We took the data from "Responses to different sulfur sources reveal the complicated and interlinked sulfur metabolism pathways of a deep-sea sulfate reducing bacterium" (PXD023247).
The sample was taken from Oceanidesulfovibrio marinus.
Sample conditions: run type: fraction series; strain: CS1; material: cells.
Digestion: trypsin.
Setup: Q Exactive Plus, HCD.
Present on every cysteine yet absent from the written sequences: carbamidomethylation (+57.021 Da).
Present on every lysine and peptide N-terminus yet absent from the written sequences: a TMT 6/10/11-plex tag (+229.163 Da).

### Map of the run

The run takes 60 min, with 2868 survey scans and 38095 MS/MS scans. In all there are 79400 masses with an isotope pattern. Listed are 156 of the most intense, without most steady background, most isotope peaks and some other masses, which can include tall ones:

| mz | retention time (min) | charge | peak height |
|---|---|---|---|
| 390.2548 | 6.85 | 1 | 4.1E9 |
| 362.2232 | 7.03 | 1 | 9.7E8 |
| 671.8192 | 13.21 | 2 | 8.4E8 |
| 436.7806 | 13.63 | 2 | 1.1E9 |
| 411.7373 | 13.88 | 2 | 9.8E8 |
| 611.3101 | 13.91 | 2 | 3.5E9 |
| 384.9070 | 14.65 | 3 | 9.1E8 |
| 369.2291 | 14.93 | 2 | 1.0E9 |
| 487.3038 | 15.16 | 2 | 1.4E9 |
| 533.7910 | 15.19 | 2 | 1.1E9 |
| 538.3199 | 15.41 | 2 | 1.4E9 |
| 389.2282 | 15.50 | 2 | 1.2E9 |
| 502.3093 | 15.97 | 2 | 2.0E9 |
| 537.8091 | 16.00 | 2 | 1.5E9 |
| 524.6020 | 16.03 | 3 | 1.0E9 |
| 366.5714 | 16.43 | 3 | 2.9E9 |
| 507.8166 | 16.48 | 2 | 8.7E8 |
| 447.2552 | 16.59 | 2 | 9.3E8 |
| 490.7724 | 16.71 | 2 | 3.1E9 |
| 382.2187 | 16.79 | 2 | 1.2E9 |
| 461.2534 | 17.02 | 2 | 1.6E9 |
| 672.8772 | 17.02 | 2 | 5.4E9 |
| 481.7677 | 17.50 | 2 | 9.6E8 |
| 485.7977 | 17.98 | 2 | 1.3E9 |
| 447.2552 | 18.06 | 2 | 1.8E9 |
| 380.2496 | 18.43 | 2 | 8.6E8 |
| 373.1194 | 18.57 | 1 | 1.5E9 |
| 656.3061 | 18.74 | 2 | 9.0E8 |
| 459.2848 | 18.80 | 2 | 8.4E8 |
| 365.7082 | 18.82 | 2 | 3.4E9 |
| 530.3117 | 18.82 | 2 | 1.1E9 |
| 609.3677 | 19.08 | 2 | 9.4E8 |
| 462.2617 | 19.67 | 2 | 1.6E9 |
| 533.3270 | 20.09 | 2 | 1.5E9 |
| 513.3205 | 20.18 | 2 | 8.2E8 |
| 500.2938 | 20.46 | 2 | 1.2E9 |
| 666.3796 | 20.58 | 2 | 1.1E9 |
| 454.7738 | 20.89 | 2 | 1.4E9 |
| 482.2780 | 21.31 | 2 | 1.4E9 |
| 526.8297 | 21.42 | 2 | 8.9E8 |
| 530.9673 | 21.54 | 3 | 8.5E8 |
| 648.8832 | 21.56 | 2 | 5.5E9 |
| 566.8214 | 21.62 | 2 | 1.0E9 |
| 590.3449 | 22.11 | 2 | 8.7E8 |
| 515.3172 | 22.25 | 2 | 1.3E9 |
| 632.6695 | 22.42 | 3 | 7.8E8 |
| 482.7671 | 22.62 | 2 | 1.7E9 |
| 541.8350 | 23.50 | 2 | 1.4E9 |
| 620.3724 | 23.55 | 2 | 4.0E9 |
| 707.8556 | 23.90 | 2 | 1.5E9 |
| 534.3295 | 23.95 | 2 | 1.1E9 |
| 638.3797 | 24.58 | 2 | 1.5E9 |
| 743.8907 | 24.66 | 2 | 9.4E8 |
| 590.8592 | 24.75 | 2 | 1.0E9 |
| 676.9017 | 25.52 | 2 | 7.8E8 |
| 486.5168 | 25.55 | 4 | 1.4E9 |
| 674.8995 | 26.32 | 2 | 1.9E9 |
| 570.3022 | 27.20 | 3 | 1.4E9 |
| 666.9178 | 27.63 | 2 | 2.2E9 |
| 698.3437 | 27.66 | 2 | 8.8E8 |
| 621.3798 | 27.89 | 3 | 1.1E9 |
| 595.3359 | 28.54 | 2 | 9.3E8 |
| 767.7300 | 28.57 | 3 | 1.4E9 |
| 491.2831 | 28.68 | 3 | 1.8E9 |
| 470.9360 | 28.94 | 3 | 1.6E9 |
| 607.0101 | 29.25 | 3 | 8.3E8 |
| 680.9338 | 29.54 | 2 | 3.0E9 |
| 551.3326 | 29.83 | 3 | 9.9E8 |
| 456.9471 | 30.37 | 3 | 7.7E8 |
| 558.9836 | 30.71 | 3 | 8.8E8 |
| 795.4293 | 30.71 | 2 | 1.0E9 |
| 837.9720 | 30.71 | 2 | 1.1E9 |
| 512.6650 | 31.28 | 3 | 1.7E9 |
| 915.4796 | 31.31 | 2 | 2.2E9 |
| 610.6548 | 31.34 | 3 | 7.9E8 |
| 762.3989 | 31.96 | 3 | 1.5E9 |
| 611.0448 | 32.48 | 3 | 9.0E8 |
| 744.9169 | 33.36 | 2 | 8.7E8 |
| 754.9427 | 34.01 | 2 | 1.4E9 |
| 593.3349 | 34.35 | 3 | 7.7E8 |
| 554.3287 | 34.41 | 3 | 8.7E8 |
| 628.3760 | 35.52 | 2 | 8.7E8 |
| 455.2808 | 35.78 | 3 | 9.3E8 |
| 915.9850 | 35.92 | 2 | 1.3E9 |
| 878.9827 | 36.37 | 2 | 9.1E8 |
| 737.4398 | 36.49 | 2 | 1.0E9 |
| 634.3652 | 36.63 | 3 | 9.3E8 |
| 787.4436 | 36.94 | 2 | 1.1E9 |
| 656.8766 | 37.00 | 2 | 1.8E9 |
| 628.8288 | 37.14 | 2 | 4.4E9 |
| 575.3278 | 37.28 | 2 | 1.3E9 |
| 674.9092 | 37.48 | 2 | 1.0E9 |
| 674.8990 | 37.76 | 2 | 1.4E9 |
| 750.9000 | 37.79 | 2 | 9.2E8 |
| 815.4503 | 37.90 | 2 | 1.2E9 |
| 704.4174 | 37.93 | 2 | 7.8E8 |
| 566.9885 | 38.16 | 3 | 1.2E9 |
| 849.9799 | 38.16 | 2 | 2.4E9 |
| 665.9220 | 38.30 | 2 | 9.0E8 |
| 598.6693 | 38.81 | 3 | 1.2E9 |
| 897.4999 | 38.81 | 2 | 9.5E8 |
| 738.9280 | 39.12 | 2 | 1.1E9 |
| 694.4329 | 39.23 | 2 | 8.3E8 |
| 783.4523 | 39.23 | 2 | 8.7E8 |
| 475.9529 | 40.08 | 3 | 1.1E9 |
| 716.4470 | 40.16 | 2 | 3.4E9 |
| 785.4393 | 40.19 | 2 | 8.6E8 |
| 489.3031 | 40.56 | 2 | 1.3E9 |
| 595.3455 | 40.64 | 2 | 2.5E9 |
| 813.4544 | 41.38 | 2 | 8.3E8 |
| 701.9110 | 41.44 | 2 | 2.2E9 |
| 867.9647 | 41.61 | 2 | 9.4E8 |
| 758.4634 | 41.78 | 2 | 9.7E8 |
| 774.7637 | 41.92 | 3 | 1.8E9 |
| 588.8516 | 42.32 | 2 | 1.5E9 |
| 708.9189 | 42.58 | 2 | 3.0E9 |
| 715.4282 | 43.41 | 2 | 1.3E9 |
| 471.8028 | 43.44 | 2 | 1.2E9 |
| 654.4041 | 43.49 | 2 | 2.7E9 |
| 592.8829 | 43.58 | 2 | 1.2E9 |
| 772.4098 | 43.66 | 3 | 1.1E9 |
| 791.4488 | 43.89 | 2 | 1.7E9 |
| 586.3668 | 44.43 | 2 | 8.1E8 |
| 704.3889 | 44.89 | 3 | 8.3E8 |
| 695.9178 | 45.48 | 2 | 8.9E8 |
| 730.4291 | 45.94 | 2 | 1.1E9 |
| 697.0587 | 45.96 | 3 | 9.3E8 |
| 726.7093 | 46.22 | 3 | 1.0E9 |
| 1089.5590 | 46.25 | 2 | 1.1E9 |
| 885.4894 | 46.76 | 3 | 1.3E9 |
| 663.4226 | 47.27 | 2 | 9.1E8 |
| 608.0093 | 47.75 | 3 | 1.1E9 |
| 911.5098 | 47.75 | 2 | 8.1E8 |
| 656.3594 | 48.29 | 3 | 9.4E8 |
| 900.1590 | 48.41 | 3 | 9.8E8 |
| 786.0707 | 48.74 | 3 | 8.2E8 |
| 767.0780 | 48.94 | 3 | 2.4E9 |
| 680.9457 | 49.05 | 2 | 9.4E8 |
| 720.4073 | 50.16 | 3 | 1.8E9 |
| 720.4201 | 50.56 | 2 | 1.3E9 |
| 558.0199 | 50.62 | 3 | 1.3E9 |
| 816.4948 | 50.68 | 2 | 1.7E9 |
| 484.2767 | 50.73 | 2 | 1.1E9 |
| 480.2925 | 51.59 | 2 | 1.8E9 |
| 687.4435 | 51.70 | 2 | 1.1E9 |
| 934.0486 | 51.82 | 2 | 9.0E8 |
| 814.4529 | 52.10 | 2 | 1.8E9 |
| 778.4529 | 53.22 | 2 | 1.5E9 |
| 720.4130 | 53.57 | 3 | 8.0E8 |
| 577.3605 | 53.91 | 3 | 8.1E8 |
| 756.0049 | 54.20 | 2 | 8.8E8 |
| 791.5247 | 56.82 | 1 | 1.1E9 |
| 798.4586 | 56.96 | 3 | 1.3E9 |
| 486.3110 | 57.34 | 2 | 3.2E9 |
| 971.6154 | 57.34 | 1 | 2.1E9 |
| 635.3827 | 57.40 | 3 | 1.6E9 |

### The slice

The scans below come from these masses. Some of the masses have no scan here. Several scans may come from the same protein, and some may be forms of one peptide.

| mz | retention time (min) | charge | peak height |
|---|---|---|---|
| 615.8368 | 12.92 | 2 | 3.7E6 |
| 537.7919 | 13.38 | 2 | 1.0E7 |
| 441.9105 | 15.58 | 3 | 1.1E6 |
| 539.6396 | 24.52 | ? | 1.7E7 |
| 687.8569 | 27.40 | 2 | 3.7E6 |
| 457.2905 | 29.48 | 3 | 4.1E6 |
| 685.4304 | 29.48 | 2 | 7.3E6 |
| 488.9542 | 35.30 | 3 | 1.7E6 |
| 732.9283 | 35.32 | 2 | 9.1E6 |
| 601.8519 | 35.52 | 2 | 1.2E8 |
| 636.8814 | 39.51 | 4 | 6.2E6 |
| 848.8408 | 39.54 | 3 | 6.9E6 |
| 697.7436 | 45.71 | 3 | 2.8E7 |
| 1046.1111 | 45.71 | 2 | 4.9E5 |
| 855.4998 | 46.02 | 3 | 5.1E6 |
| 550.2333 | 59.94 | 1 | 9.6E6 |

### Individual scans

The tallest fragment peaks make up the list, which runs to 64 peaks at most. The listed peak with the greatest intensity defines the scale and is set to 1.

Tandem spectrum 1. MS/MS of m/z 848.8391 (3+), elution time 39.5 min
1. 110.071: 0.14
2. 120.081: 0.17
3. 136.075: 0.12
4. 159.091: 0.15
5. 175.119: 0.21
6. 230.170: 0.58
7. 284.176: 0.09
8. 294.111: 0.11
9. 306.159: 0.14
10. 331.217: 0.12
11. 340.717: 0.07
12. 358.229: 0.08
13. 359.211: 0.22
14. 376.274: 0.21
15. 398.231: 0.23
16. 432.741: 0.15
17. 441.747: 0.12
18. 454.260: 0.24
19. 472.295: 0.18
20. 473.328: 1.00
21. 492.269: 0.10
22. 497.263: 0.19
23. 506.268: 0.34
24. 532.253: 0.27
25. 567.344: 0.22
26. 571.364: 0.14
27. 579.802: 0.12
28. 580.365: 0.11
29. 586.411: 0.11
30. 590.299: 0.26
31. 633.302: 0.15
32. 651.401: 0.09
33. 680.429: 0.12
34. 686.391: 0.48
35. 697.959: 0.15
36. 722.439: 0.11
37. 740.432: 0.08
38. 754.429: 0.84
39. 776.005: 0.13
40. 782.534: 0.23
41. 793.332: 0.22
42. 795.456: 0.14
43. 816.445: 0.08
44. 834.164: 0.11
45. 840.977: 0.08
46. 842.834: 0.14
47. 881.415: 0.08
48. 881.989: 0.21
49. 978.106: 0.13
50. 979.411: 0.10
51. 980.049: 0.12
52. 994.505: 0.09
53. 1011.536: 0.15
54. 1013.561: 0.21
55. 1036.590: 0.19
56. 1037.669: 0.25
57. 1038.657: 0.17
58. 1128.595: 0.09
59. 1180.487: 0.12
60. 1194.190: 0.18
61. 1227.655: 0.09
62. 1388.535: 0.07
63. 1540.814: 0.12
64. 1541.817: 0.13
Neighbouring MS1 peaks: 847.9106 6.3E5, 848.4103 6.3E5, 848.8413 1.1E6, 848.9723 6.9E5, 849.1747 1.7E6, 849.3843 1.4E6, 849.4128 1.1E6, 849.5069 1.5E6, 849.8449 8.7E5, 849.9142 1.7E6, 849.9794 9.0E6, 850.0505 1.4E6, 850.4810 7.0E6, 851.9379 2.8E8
Best match: TSGDGYAIGVKPGTPVIPK (99%)
Protein: 3-phosphoshikimate 1-carboxyvinyltransferase (E8L03_09665, A0ABX6NGL2)
Peak assignments:
y1	376.274
y2	473.328
y3	586.411
y5	782.534
y9^2	697.959
y11^2	776.005
y15^2	978.106
b1	331.217
b4	590.299
b7	881.415
b8	994.505
b11^2	754.429
b14^2	881.989
b16^2	980.049
b17^2	1036.590
parent-H2O^3	842.834
immonium Y	136.075
intact tag	230.170

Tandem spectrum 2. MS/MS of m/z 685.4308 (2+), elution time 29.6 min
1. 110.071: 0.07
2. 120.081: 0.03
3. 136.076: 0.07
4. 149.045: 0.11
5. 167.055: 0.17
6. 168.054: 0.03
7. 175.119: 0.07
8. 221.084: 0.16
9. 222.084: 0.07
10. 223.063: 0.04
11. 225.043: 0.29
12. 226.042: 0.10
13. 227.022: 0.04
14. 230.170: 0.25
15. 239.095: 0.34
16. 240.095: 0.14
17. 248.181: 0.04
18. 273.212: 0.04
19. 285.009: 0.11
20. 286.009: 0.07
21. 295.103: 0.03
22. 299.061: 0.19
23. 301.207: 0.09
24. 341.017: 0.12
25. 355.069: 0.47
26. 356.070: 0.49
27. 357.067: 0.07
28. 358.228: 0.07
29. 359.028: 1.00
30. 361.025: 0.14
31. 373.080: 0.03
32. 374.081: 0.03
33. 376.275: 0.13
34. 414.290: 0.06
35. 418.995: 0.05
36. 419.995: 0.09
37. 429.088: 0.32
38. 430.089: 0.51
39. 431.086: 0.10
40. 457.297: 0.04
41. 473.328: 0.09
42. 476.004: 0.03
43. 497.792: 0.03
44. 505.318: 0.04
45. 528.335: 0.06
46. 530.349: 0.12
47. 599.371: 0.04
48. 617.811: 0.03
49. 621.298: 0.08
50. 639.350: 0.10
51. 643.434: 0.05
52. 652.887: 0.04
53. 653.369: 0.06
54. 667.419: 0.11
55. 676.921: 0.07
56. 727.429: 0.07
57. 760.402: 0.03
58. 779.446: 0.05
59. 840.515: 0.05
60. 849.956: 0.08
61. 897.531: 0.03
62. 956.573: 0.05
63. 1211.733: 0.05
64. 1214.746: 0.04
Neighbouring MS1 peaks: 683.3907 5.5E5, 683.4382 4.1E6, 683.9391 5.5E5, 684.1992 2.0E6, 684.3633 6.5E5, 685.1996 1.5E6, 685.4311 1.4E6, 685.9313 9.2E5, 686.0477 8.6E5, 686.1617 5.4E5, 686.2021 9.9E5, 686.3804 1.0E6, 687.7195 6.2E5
Best match: AINAQLGPK (90%)
Protein: Aspartoacylase (E8L03_20120, A0ABX6NN76)
Peak assignments:
y1	376.275
y2	473.328
y3	530.349
y4	643.434
y7	956.573
b1	301.207
b2	414.290
b3	528.335
b4	599.371
b5	727.429
b6	840.515
b7	897.531
a1	273.212
parent-NH3^2	676.921
intact tag	230.170

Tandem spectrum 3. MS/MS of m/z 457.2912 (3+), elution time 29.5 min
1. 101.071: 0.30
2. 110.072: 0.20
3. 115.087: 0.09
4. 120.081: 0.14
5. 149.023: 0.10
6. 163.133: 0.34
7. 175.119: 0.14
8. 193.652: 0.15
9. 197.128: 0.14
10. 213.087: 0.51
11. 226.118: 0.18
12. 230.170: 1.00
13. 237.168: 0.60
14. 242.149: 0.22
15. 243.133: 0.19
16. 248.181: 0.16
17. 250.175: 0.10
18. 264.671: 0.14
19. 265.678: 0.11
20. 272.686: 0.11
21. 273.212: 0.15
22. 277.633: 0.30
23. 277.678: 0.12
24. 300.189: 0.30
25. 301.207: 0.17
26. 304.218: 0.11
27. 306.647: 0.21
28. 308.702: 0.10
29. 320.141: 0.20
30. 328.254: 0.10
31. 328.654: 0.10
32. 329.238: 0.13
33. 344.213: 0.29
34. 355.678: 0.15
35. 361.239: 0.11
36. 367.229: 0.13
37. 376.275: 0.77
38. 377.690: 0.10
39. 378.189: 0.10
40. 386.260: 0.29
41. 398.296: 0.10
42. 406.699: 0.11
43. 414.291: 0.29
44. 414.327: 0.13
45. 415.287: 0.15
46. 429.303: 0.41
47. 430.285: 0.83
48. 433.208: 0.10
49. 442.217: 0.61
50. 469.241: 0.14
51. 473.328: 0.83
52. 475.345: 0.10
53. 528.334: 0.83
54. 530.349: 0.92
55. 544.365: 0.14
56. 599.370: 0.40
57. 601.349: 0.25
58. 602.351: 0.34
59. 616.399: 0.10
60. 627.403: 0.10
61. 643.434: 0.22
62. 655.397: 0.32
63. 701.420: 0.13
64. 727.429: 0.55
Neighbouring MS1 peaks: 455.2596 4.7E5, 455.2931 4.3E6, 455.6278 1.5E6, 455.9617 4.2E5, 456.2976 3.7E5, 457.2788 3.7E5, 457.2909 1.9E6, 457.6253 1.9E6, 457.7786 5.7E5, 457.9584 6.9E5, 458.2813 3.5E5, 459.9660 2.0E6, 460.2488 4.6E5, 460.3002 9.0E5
Same neutral mass as scan 2, at another charge and at about the same time. Shared peaks include that scan's b2, b3, b4, b5, y1, y2, y3 and y4.
Best match: AINAQLGPK (99%)
Protein: Aspartoacylase (E8L03_20120, A0ABX6NN76)
Peak assignments:
y1	376.275
y2	473.328
y2^2	237.168
y3	530.349
y3^2	265.678
y4	643.434
b1	301.207
b2	414.291
b3	528.334
b4	599.370
b5	727.429
a1	273.212
immonium Q	101.071
intact tag	230.170

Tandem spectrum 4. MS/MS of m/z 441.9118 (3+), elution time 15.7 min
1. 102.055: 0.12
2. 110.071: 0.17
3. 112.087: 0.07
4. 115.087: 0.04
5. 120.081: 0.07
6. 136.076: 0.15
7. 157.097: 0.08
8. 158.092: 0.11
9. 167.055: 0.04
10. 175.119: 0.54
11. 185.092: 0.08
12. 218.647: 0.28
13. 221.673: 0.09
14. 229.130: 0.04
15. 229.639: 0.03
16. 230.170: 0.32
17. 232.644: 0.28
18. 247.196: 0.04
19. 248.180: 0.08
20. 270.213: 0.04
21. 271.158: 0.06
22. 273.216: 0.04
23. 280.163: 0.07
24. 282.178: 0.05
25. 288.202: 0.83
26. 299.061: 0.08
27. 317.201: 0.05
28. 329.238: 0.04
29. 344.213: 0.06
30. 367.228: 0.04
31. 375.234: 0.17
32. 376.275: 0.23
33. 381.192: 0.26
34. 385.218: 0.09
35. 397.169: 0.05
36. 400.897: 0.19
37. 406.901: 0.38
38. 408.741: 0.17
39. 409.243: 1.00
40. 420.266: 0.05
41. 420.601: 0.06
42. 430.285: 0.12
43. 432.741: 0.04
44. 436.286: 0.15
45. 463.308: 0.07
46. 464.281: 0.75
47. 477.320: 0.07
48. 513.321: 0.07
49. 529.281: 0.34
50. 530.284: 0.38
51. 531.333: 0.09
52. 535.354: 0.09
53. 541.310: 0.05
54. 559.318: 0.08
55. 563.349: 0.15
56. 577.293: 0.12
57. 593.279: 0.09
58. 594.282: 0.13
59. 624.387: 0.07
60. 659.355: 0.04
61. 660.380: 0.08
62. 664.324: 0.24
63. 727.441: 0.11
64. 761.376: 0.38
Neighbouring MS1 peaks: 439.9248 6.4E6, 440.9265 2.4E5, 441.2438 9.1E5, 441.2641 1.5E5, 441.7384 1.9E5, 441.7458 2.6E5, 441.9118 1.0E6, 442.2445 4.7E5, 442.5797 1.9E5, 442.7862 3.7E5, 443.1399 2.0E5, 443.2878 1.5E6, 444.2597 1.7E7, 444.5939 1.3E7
Best match: PHVPSSDSIR (99%)
Protein: Aspartoacylase (E8L03_20120, A0ABX6NN76)
Peak assignments:
y1	175.119
y2	288.202
y3	375.234
y5	577.293
y6	664.324
y7	761.376
y7^2	381.192
b2	464.281
b2^2	232.644
b3	563.349
b3^2	282.178
y1-NH3	158.092
a2	436.286
a3	535.354
int PS-CO	157.097
int PS	185.092
immonium H	110.071
immonium R-NH3	112.087
intact tag	230.170

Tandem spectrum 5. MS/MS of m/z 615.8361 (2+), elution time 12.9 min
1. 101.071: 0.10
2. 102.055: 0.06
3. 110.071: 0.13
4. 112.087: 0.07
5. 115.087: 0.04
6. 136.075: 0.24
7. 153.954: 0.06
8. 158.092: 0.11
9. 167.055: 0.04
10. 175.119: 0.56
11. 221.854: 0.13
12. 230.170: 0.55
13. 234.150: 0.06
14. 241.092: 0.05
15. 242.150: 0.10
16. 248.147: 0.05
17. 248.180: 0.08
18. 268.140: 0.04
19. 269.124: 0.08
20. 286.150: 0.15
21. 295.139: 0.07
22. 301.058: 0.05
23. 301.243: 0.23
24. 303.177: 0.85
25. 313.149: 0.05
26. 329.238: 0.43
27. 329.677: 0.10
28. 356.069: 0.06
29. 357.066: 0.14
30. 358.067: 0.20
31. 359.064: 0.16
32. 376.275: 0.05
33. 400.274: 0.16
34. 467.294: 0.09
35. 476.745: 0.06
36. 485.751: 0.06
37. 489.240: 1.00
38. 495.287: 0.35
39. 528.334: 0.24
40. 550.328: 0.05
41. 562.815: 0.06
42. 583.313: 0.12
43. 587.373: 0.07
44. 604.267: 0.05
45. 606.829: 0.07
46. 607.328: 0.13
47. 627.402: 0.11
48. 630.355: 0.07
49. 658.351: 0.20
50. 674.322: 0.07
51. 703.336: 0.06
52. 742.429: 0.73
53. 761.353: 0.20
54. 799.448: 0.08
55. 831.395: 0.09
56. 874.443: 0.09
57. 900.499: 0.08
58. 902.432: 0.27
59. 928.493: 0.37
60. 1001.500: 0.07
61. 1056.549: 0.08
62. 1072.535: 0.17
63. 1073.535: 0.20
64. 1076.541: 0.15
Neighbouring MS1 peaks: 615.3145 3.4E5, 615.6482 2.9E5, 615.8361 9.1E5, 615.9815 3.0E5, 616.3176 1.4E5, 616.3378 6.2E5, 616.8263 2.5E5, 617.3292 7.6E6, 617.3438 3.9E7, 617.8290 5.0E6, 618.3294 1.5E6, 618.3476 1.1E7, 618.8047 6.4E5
Best match: VAQVDGEQR (99%)
Protein: histidine kinase (DQK91_14535, A0A6P1ZHZ0)
Peak assignments:
y1	175.119
y2	303.177
y4	489.240
y5	604.267
y6	703.336
y7	831.395
y8	902.432
b1	329.238
b2	400.274
b3	528.334
b4	627.402
b5	742.429
b6	799.448
b7	928.493
b8	1056.549
y1-NH3	158.092
y2-NH3	286.150
a1	301.243
a7	900.499
parent-H2O^2	606.829
immonium Q	101.071
immonium E	102.055
immonium R-NH3	112.087
intact tag	230.170

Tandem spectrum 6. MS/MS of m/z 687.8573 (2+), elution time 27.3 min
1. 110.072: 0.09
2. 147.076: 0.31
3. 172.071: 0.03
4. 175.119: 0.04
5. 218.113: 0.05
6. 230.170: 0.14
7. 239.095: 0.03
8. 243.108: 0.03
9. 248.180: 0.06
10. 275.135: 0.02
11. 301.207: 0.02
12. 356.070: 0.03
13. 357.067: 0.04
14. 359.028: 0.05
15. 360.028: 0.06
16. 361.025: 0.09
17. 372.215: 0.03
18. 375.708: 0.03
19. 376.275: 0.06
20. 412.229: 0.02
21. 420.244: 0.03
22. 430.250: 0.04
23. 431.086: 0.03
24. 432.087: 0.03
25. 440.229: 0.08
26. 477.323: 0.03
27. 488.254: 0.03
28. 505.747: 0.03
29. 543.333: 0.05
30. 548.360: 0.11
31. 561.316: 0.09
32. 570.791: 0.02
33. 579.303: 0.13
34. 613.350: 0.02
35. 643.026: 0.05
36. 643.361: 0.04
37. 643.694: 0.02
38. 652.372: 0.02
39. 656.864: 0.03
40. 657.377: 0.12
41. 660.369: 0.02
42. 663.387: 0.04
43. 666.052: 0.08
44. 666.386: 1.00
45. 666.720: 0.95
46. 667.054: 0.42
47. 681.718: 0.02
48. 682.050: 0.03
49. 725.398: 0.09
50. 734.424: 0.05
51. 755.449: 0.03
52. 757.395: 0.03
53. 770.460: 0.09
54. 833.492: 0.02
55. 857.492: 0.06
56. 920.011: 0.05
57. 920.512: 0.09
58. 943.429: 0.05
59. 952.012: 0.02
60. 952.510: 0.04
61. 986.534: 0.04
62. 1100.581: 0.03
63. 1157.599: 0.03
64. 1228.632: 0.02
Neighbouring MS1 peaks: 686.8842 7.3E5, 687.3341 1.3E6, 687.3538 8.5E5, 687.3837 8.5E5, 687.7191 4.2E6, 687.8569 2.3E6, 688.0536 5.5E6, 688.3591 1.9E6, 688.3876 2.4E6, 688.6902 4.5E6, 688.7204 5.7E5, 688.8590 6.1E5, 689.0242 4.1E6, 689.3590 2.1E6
Best match: AEINLSENGAQ (99%)
Protein: STAS domain-containing protein (DQK91_17855, A0A6P1ZG40)
Peak assignments:
y1	147.076
y2	218.113
y3	275.135
b1	301.207
b2	430.250
b3	543.333
b4	657.377
b5	770.460
b6	857.492
b7	986.534
b8	1100.581
b9	1157.599
b10	1228.632
intact tag	230.170
Probable second peptide in the scan: EEVRPM(+15.99)LQVADATK [z=3] - y1 376.275, y2 477.323, b2 488.254, y3 548.360, y4 663.387, y5 734.424, y6 833.492

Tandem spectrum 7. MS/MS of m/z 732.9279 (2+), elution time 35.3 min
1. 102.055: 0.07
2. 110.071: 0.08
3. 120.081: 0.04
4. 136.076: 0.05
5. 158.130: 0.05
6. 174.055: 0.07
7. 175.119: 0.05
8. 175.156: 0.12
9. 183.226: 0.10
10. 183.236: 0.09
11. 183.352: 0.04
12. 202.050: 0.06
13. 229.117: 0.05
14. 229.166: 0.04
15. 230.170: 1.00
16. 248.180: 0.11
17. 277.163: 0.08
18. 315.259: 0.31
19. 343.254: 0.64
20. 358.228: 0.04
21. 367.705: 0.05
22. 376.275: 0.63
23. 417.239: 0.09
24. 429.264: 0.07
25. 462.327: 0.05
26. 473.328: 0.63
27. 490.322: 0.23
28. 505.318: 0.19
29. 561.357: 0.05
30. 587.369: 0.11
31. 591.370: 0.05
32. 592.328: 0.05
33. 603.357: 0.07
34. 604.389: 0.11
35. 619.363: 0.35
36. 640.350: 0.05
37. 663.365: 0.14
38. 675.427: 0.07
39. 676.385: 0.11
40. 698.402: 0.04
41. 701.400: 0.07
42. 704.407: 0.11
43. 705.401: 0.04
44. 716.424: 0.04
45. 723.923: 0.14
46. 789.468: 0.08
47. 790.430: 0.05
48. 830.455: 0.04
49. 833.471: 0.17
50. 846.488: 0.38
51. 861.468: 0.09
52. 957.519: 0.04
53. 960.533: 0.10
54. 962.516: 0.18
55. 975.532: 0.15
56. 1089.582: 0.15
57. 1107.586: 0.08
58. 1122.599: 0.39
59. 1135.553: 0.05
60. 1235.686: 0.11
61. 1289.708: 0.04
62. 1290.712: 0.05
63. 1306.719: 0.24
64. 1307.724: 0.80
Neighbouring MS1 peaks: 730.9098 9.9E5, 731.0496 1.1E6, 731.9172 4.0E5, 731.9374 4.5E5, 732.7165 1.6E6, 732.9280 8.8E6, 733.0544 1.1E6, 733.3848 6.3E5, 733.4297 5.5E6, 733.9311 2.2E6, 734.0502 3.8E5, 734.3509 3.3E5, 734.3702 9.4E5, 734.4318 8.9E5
Best match: LFEGGGAVEK (99%)
Protein: STAS domain-containing protein (DQK91_17855, A0A6P1ZG40)
Peak assignments:
y1	376.275
y2	505.318
y3	604.389
y4	675.427
y6	789.468
y7	846.488
y8	975.532
y9	1122.599
b1	343.254
b2	490.322
b3	619.363
b4	676.385
b6	790.430
b7	861.468
b8	960.533
b9	1089.582
y8-H2O	957.519
a1	315.259
a2	462.327
a3	591.370
a7	833.471
parent-H2O^2	723.923
int VE	229.117
immonium E	102.055
immonium F	120.081
intact tag	230.170

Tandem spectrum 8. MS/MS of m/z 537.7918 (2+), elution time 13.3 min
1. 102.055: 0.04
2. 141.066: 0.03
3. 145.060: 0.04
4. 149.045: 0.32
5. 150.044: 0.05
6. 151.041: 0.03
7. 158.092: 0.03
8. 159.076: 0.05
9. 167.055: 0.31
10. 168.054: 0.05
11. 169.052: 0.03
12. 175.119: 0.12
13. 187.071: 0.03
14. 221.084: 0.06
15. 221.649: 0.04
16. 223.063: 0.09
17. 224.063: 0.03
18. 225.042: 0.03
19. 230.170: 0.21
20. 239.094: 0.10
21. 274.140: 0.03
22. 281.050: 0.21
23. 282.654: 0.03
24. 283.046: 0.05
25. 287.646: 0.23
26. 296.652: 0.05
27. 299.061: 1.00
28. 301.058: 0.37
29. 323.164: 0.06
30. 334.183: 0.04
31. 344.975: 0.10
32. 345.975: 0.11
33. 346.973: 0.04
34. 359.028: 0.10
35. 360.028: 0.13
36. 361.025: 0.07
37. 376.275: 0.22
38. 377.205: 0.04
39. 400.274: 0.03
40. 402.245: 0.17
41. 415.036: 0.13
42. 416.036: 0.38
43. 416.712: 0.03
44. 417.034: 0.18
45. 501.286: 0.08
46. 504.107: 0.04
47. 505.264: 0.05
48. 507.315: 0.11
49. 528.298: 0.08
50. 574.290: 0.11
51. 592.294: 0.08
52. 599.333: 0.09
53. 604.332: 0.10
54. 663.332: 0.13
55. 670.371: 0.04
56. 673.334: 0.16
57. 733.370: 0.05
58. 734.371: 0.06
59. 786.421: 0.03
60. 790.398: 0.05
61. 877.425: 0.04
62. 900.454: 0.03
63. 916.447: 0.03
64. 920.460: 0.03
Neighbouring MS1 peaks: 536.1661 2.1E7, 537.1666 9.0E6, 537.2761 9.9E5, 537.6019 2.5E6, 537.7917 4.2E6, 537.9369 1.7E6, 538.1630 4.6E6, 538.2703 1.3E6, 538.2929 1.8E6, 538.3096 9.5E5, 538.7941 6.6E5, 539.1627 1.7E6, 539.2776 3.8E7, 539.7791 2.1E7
Best match: GVDGDLNR (90%)
Protein: Aspartoacylase (E8L03_20120, A0ABX6NN76)
Peak assignments:
y1	175.119
y3	402.245
y5	574.290
y5^2	287.646
b3	501.286
b5	673.334
b6	786.421
b7	900.454
y1-NH3	158.092
intact tag	230.170

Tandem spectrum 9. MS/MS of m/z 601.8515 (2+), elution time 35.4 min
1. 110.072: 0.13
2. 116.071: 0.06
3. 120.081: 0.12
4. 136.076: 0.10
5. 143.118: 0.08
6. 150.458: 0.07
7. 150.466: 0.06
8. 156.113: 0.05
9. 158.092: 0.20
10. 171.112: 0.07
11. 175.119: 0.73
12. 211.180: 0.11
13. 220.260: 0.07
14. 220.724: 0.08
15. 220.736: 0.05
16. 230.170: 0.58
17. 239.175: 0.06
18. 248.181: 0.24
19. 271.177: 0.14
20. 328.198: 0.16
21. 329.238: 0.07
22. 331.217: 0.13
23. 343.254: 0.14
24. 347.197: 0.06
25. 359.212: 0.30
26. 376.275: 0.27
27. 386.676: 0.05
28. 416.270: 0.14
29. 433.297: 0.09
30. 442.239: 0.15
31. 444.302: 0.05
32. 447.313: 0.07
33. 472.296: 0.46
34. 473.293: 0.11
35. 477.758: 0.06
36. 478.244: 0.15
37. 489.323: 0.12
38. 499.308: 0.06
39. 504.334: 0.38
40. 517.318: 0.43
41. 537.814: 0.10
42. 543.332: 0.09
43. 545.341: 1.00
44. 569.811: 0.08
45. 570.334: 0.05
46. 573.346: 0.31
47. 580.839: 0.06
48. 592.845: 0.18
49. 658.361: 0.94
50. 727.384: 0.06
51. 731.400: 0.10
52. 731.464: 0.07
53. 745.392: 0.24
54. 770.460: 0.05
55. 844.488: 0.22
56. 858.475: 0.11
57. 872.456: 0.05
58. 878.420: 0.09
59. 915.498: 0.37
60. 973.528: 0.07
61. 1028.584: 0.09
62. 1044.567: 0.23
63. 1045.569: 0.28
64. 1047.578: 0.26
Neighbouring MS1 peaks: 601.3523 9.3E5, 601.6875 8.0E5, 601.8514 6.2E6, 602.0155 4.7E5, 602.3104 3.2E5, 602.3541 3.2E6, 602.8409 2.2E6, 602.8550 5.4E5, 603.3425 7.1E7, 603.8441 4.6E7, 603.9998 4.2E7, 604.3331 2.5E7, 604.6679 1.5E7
Best match: ELADSLGLR (99%)
Protein: 3-phosphoshikimate 1-carboxyvinyltransferase (E8L03_09665, A0ABX6NGL2)
Peak assignments:
y1	175.119
y5	545.341
y7	731.400
y8	844.488
b1	359.212
b2	472.296
b3	543.332
b4	658.361
b5	745.392
b6	858.475
b7	915.498
b8	1028.584
y1-NH3	158.092
y2-NH3	271.177
y3-NH3	328.198
b5-H2O	727.384
a1	331.217
a2	444.302
parent-H2O^2	592.845
int LG-CO	143.118
int LG	171.112
intact tag	230.170

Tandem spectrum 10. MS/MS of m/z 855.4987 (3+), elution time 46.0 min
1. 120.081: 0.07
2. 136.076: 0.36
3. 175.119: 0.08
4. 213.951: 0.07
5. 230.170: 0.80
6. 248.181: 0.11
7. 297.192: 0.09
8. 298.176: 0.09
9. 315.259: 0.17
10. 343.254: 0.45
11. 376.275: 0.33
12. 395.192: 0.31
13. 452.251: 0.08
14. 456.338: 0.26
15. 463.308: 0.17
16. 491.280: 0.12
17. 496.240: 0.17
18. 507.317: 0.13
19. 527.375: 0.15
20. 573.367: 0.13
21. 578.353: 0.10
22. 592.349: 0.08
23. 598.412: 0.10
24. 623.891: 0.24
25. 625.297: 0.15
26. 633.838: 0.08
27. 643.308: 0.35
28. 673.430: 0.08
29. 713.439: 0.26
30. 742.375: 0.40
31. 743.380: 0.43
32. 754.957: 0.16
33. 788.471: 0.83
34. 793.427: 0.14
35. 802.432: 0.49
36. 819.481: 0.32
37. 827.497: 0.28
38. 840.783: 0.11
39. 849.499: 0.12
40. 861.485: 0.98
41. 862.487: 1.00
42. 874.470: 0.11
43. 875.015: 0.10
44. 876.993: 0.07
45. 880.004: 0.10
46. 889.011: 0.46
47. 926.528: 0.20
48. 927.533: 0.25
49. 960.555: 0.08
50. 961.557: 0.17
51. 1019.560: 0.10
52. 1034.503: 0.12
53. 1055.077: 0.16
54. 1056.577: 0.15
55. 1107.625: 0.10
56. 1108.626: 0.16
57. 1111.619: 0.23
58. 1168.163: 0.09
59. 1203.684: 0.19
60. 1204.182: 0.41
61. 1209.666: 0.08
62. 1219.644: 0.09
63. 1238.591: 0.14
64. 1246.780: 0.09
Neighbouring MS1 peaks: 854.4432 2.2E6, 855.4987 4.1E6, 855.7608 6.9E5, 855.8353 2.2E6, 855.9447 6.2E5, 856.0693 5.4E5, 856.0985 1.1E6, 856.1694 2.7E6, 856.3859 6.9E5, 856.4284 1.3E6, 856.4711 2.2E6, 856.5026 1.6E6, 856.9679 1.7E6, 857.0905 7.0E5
Best match: ILAADVDEYVTKPVESK (99%)
Protein: histidine kinase (DQK91_14535, A0A6P1ZHZ0)
Peak assignments:
y1	376.275
y2	463.308
y3	592.349
y5	788.471
y6^2	573.367
y7	1246.780
y7^2	623.891
y8^2	673.430
y9^2	754.957
y10^2	819.481
y11^2	876.993
y12^2	926.528
y14^2	1019.560
y15^2	1055.077
y16^2	1111.619
b1	343.254
b2	456.338
b3	527.375
b4	598.412
b5	713.439
b7	927.533
b8	1056.577
b9	1219.644
b12^2	889.011
b12-H2O^2	880.004
a1	315.259
parent-H2O^3	849.499
immonium Y	136.076
intact tag	230.170

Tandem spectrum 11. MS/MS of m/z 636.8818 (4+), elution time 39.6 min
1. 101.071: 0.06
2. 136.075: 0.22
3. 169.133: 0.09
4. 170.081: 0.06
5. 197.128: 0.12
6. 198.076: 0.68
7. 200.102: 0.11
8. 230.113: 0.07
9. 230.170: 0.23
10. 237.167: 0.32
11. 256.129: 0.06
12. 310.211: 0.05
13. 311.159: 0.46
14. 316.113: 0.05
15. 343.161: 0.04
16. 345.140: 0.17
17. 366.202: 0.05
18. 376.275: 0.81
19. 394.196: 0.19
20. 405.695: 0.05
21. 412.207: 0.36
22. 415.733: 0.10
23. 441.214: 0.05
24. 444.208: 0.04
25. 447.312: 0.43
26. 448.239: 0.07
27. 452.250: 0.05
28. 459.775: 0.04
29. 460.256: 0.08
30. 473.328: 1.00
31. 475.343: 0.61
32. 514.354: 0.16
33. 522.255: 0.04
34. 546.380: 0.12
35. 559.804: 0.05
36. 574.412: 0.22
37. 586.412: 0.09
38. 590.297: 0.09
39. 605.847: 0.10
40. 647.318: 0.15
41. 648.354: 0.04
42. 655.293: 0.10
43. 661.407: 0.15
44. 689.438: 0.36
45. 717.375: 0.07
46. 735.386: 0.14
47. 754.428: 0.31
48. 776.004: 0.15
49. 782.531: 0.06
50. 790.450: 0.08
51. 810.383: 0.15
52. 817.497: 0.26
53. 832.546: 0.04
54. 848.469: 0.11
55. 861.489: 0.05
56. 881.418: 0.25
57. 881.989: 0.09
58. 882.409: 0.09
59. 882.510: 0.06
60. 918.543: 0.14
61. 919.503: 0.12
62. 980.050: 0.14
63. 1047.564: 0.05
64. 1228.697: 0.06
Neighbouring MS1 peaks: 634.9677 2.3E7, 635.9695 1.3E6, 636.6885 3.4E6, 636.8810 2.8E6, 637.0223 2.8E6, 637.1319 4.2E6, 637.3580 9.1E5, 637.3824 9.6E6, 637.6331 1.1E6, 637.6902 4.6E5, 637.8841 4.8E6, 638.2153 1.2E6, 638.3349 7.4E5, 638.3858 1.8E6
Same neutral mass as scan 1, in a different charge state and at about the same time. Shared peaks include scan 1's b11^2, b14^2, b16^2, y1, y2, y3, y5 and y11^2.
Best match: TSGDGYAIGVKPGTPVIPK (99%)
Protein: 3-phosphoshikimate 1-carboxyvinyltransferase (E8L03_09665, A0ABX6NGL2)
Peak assignments:
y1	376.275
y2	473.328
y2^2	237.167
y3	586.412
y5	782.531
y11^2	776.004
y12^2	832.546
b4	590.297
b5	647.318
b6	810.383
b7	881.418
b11^2	754.428
b14^2	881.989
b16^2	980.050
int PGT	256.129
int PVI	310.211
int PGTPV	452.250
int GVK	514.354
immonium Y	136.075
intact tag	230.170

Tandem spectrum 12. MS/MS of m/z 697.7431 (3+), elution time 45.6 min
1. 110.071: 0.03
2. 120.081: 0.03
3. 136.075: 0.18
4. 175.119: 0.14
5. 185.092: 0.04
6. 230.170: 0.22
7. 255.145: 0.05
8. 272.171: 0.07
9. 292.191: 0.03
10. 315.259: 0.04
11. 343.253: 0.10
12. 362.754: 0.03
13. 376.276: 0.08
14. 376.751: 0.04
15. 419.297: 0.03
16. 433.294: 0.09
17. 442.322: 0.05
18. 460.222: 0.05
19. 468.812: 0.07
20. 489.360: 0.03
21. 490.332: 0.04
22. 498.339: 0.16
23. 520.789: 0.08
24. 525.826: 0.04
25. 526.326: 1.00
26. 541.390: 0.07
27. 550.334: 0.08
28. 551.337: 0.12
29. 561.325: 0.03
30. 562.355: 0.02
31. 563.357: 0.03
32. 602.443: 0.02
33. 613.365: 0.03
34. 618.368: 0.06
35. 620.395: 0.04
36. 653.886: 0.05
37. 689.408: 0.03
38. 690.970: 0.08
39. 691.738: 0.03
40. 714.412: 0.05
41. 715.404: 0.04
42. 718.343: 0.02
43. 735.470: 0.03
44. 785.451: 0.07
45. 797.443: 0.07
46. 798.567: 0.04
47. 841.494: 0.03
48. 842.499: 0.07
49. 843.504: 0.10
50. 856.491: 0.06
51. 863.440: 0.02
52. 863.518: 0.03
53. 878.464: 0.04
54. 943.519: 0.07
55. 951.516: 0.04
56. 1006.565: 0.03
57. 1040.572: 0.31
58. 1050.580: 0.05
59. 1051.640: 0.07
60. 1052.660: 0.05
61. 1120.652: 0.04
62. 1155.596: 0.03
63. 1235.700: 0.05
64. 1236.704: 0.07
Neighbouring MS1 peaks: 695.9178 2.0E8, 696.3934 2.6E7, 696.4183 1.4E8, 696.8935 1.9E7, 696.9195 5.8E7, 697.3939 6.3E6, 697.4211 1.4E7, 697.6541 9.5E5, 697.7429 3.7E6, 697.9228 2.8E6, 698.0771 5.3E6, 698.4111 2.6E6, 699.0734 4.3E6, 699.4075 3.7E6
Best match: RPGLVLADPSAATDLLPR (99%)
Protein: 3-phosphoshikimate 1-carboxyvinyltransferase (E8L03_09665, A0ABX6NGL2)
Peak assignments:
y1	175.119
y2	272.171
y4	498.339
y5	613.365
y6	714.412
y7	785.451
y8	856.491
y9	943.519
y10	1040.572
y10^2	520.789
y11	1155.596
b5^2	376.751
b6^2	433.294
b7^2	468.812
b8	1051.640
b8^2	526.326
b10^2	618.368
b11^2	653.886
b12^2	689.408
b14^2	797.443
y2-NH3	255.145
b5-NH3	735.470
parent-H2O^3	691.738
int PS	185.092
intact tag	230.170

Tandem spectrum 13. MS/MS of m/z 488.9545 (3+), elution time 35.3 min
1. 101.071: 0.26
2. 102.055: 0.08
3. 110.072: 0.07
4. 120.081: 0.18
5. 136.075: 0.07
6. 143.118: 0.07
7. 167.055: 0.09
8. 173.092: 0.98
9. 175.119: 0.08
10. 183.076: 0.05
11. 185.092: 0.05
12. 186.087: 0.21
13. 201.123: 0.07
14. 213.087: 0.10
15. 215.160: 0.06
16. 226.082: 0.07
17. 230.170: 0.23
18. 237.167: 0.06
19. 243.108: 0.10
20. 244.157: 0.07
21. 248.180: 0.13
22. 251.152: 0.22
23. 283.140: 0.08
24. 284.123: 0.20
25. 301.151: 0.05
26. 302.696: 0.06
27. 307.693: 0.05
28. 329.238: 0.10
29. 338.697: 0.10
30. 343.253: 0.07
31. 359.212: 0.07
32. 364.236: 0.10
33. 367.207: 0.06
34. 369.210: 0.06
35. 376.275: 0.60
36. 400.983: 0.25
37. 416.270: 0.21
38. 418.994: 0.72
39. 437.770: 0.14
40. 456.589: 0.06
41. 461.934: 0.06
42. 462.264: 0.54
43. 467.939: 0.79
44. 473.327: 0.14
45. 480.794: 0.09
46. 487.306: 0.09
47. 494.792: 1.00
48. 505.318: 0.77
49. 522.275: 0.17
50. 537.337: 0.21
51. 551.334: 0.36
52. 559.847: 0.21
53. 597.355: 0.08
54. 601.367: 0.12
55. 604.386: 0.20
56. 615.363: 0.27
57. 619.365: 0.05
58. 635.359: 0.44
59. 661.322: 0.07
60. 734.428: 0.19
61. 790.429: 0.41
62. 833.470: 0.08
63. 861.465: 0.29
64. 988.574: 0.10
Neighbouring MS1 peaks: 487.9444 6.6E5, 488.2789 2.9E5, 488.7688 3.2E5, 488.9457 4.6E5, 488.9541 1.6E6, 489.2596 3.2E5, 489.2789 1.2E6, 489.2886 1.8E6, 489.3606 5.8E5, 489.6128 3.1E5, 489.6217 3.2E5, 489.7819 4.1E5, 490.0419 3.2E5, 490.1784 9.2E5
The same neutral mass as scan 7, in a different charge state and at about the same time. The peaks in common include scan 7's b1, b3, b6, b7, y1, y2 and y3.
Best match: LFEGGGAVEK (99%)
Protein: STAS domain-containing protein (DQK91_17855, A0A6P1ZG40)
Peak assignments:
y1	376.275
y2	505.318
y3	604.386
y3^2	302.696
b1	343.253
b3	619.365
b6	790.429
b7	861.465
y2-H2O	487.306
y2-H2O^2	244.157
a7	833.470
int GGA	186.087
int GGGA	243.108
immonium E	102.055
immonium F	120.081
intact tag	230.170

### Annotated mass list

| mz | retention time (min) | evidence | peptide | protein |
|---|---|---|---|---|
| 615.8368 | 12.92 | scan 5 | VAQVDGEQR | histidine kinase (A0A6P1ZHZ0) |
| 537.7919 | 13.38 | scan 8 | GVDGDLNR | Aspartoacylase (A0ABX6NN76) |
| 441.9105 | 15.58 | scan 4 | PHVPSSDSIR | Aspartoacylase (A0ABX6NN76) |
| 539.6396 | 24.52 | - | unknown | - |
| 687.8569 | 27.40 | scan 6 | AEINLSENGAQ | STAS domain-containing protein (A0A6P1ZG40) |
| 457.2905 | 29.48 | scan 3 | AINAQLGPK | Aspartoacylase (A0ABX6NN76) |
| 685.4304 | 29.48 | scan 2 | AINAQLGPK | Aspartoacylase (A0ABX6NN76) |
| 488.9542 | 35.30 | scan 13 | LFEGGGAVEK | STAS domain-containing protein (A0A6P1ZG40) |
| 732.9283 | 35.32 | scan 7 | LFEGGGAVEK | STAS domain-containing protein (A0A6P1ZG40) |
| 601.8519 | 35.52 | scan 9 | ELADSLGLR | 3-phosphoshikimate 1-carboxyvinyltransferase (A0ABX6NGL2) |
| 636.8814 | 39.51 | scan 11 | TSGDGYAIGVKPGTPVIPK | 3-phosphoshikimate 1-carboxyvinyltransferase (A0ABX6NGL2) |
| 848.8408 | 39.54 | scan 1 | TSGDGYAIGVKPGTPVIPK | 3-phosphoshikimate 1-carboxyvinyltransferase (A0ABX6NGL2) |
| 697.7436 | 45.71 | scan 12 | RPGLVLADPSAATDLLPR | 3-phosphoshikimate 1-carboxyvinyltransferase (A0ABX6NGL2) |
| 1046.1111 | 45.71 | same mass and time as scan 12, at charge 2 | RPGLVLADPSAATDLLPR | 3-phosphoshikimate 1-carboxyvinyltransferase (A0ABX6NGL2) |
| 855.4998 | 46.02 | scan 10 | ILAADVDEYVTKPVESK | histidine kinase (A0A6P1ZHZ0) |
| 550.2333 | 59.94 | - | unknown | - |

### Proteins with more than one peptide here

- Scans 1, 9, 11 and 12: 3 peptides of 3-phosphoshikimate 1-carboxyvinyltransferase (E8L03_09665, A0ABX6NGL2). These scans cover residues 323-341, 453-461 and 503-520 of its 562 residues.
- Scans 2, 3, 4 and 8: 3 peptides of Aspartoacylase (E8L03_20120, A0ABX6NN76). These scans cover residues 3-12, 64-71 and 93-101 of its 307 residues.
- Scans 5 and 10: 2 peptides of histidine kinase (DQK91_14535, A0A6P1ZHZ0). These scans cover residues 23-31 and 529-545 of its 562 residues.
- Scans 6, 7 and 13: 2 peptides of STAS domain-containing protein (DQK91_17855, A0A6P1ZG40). These scans cover residues 94-114 of its 114 residues.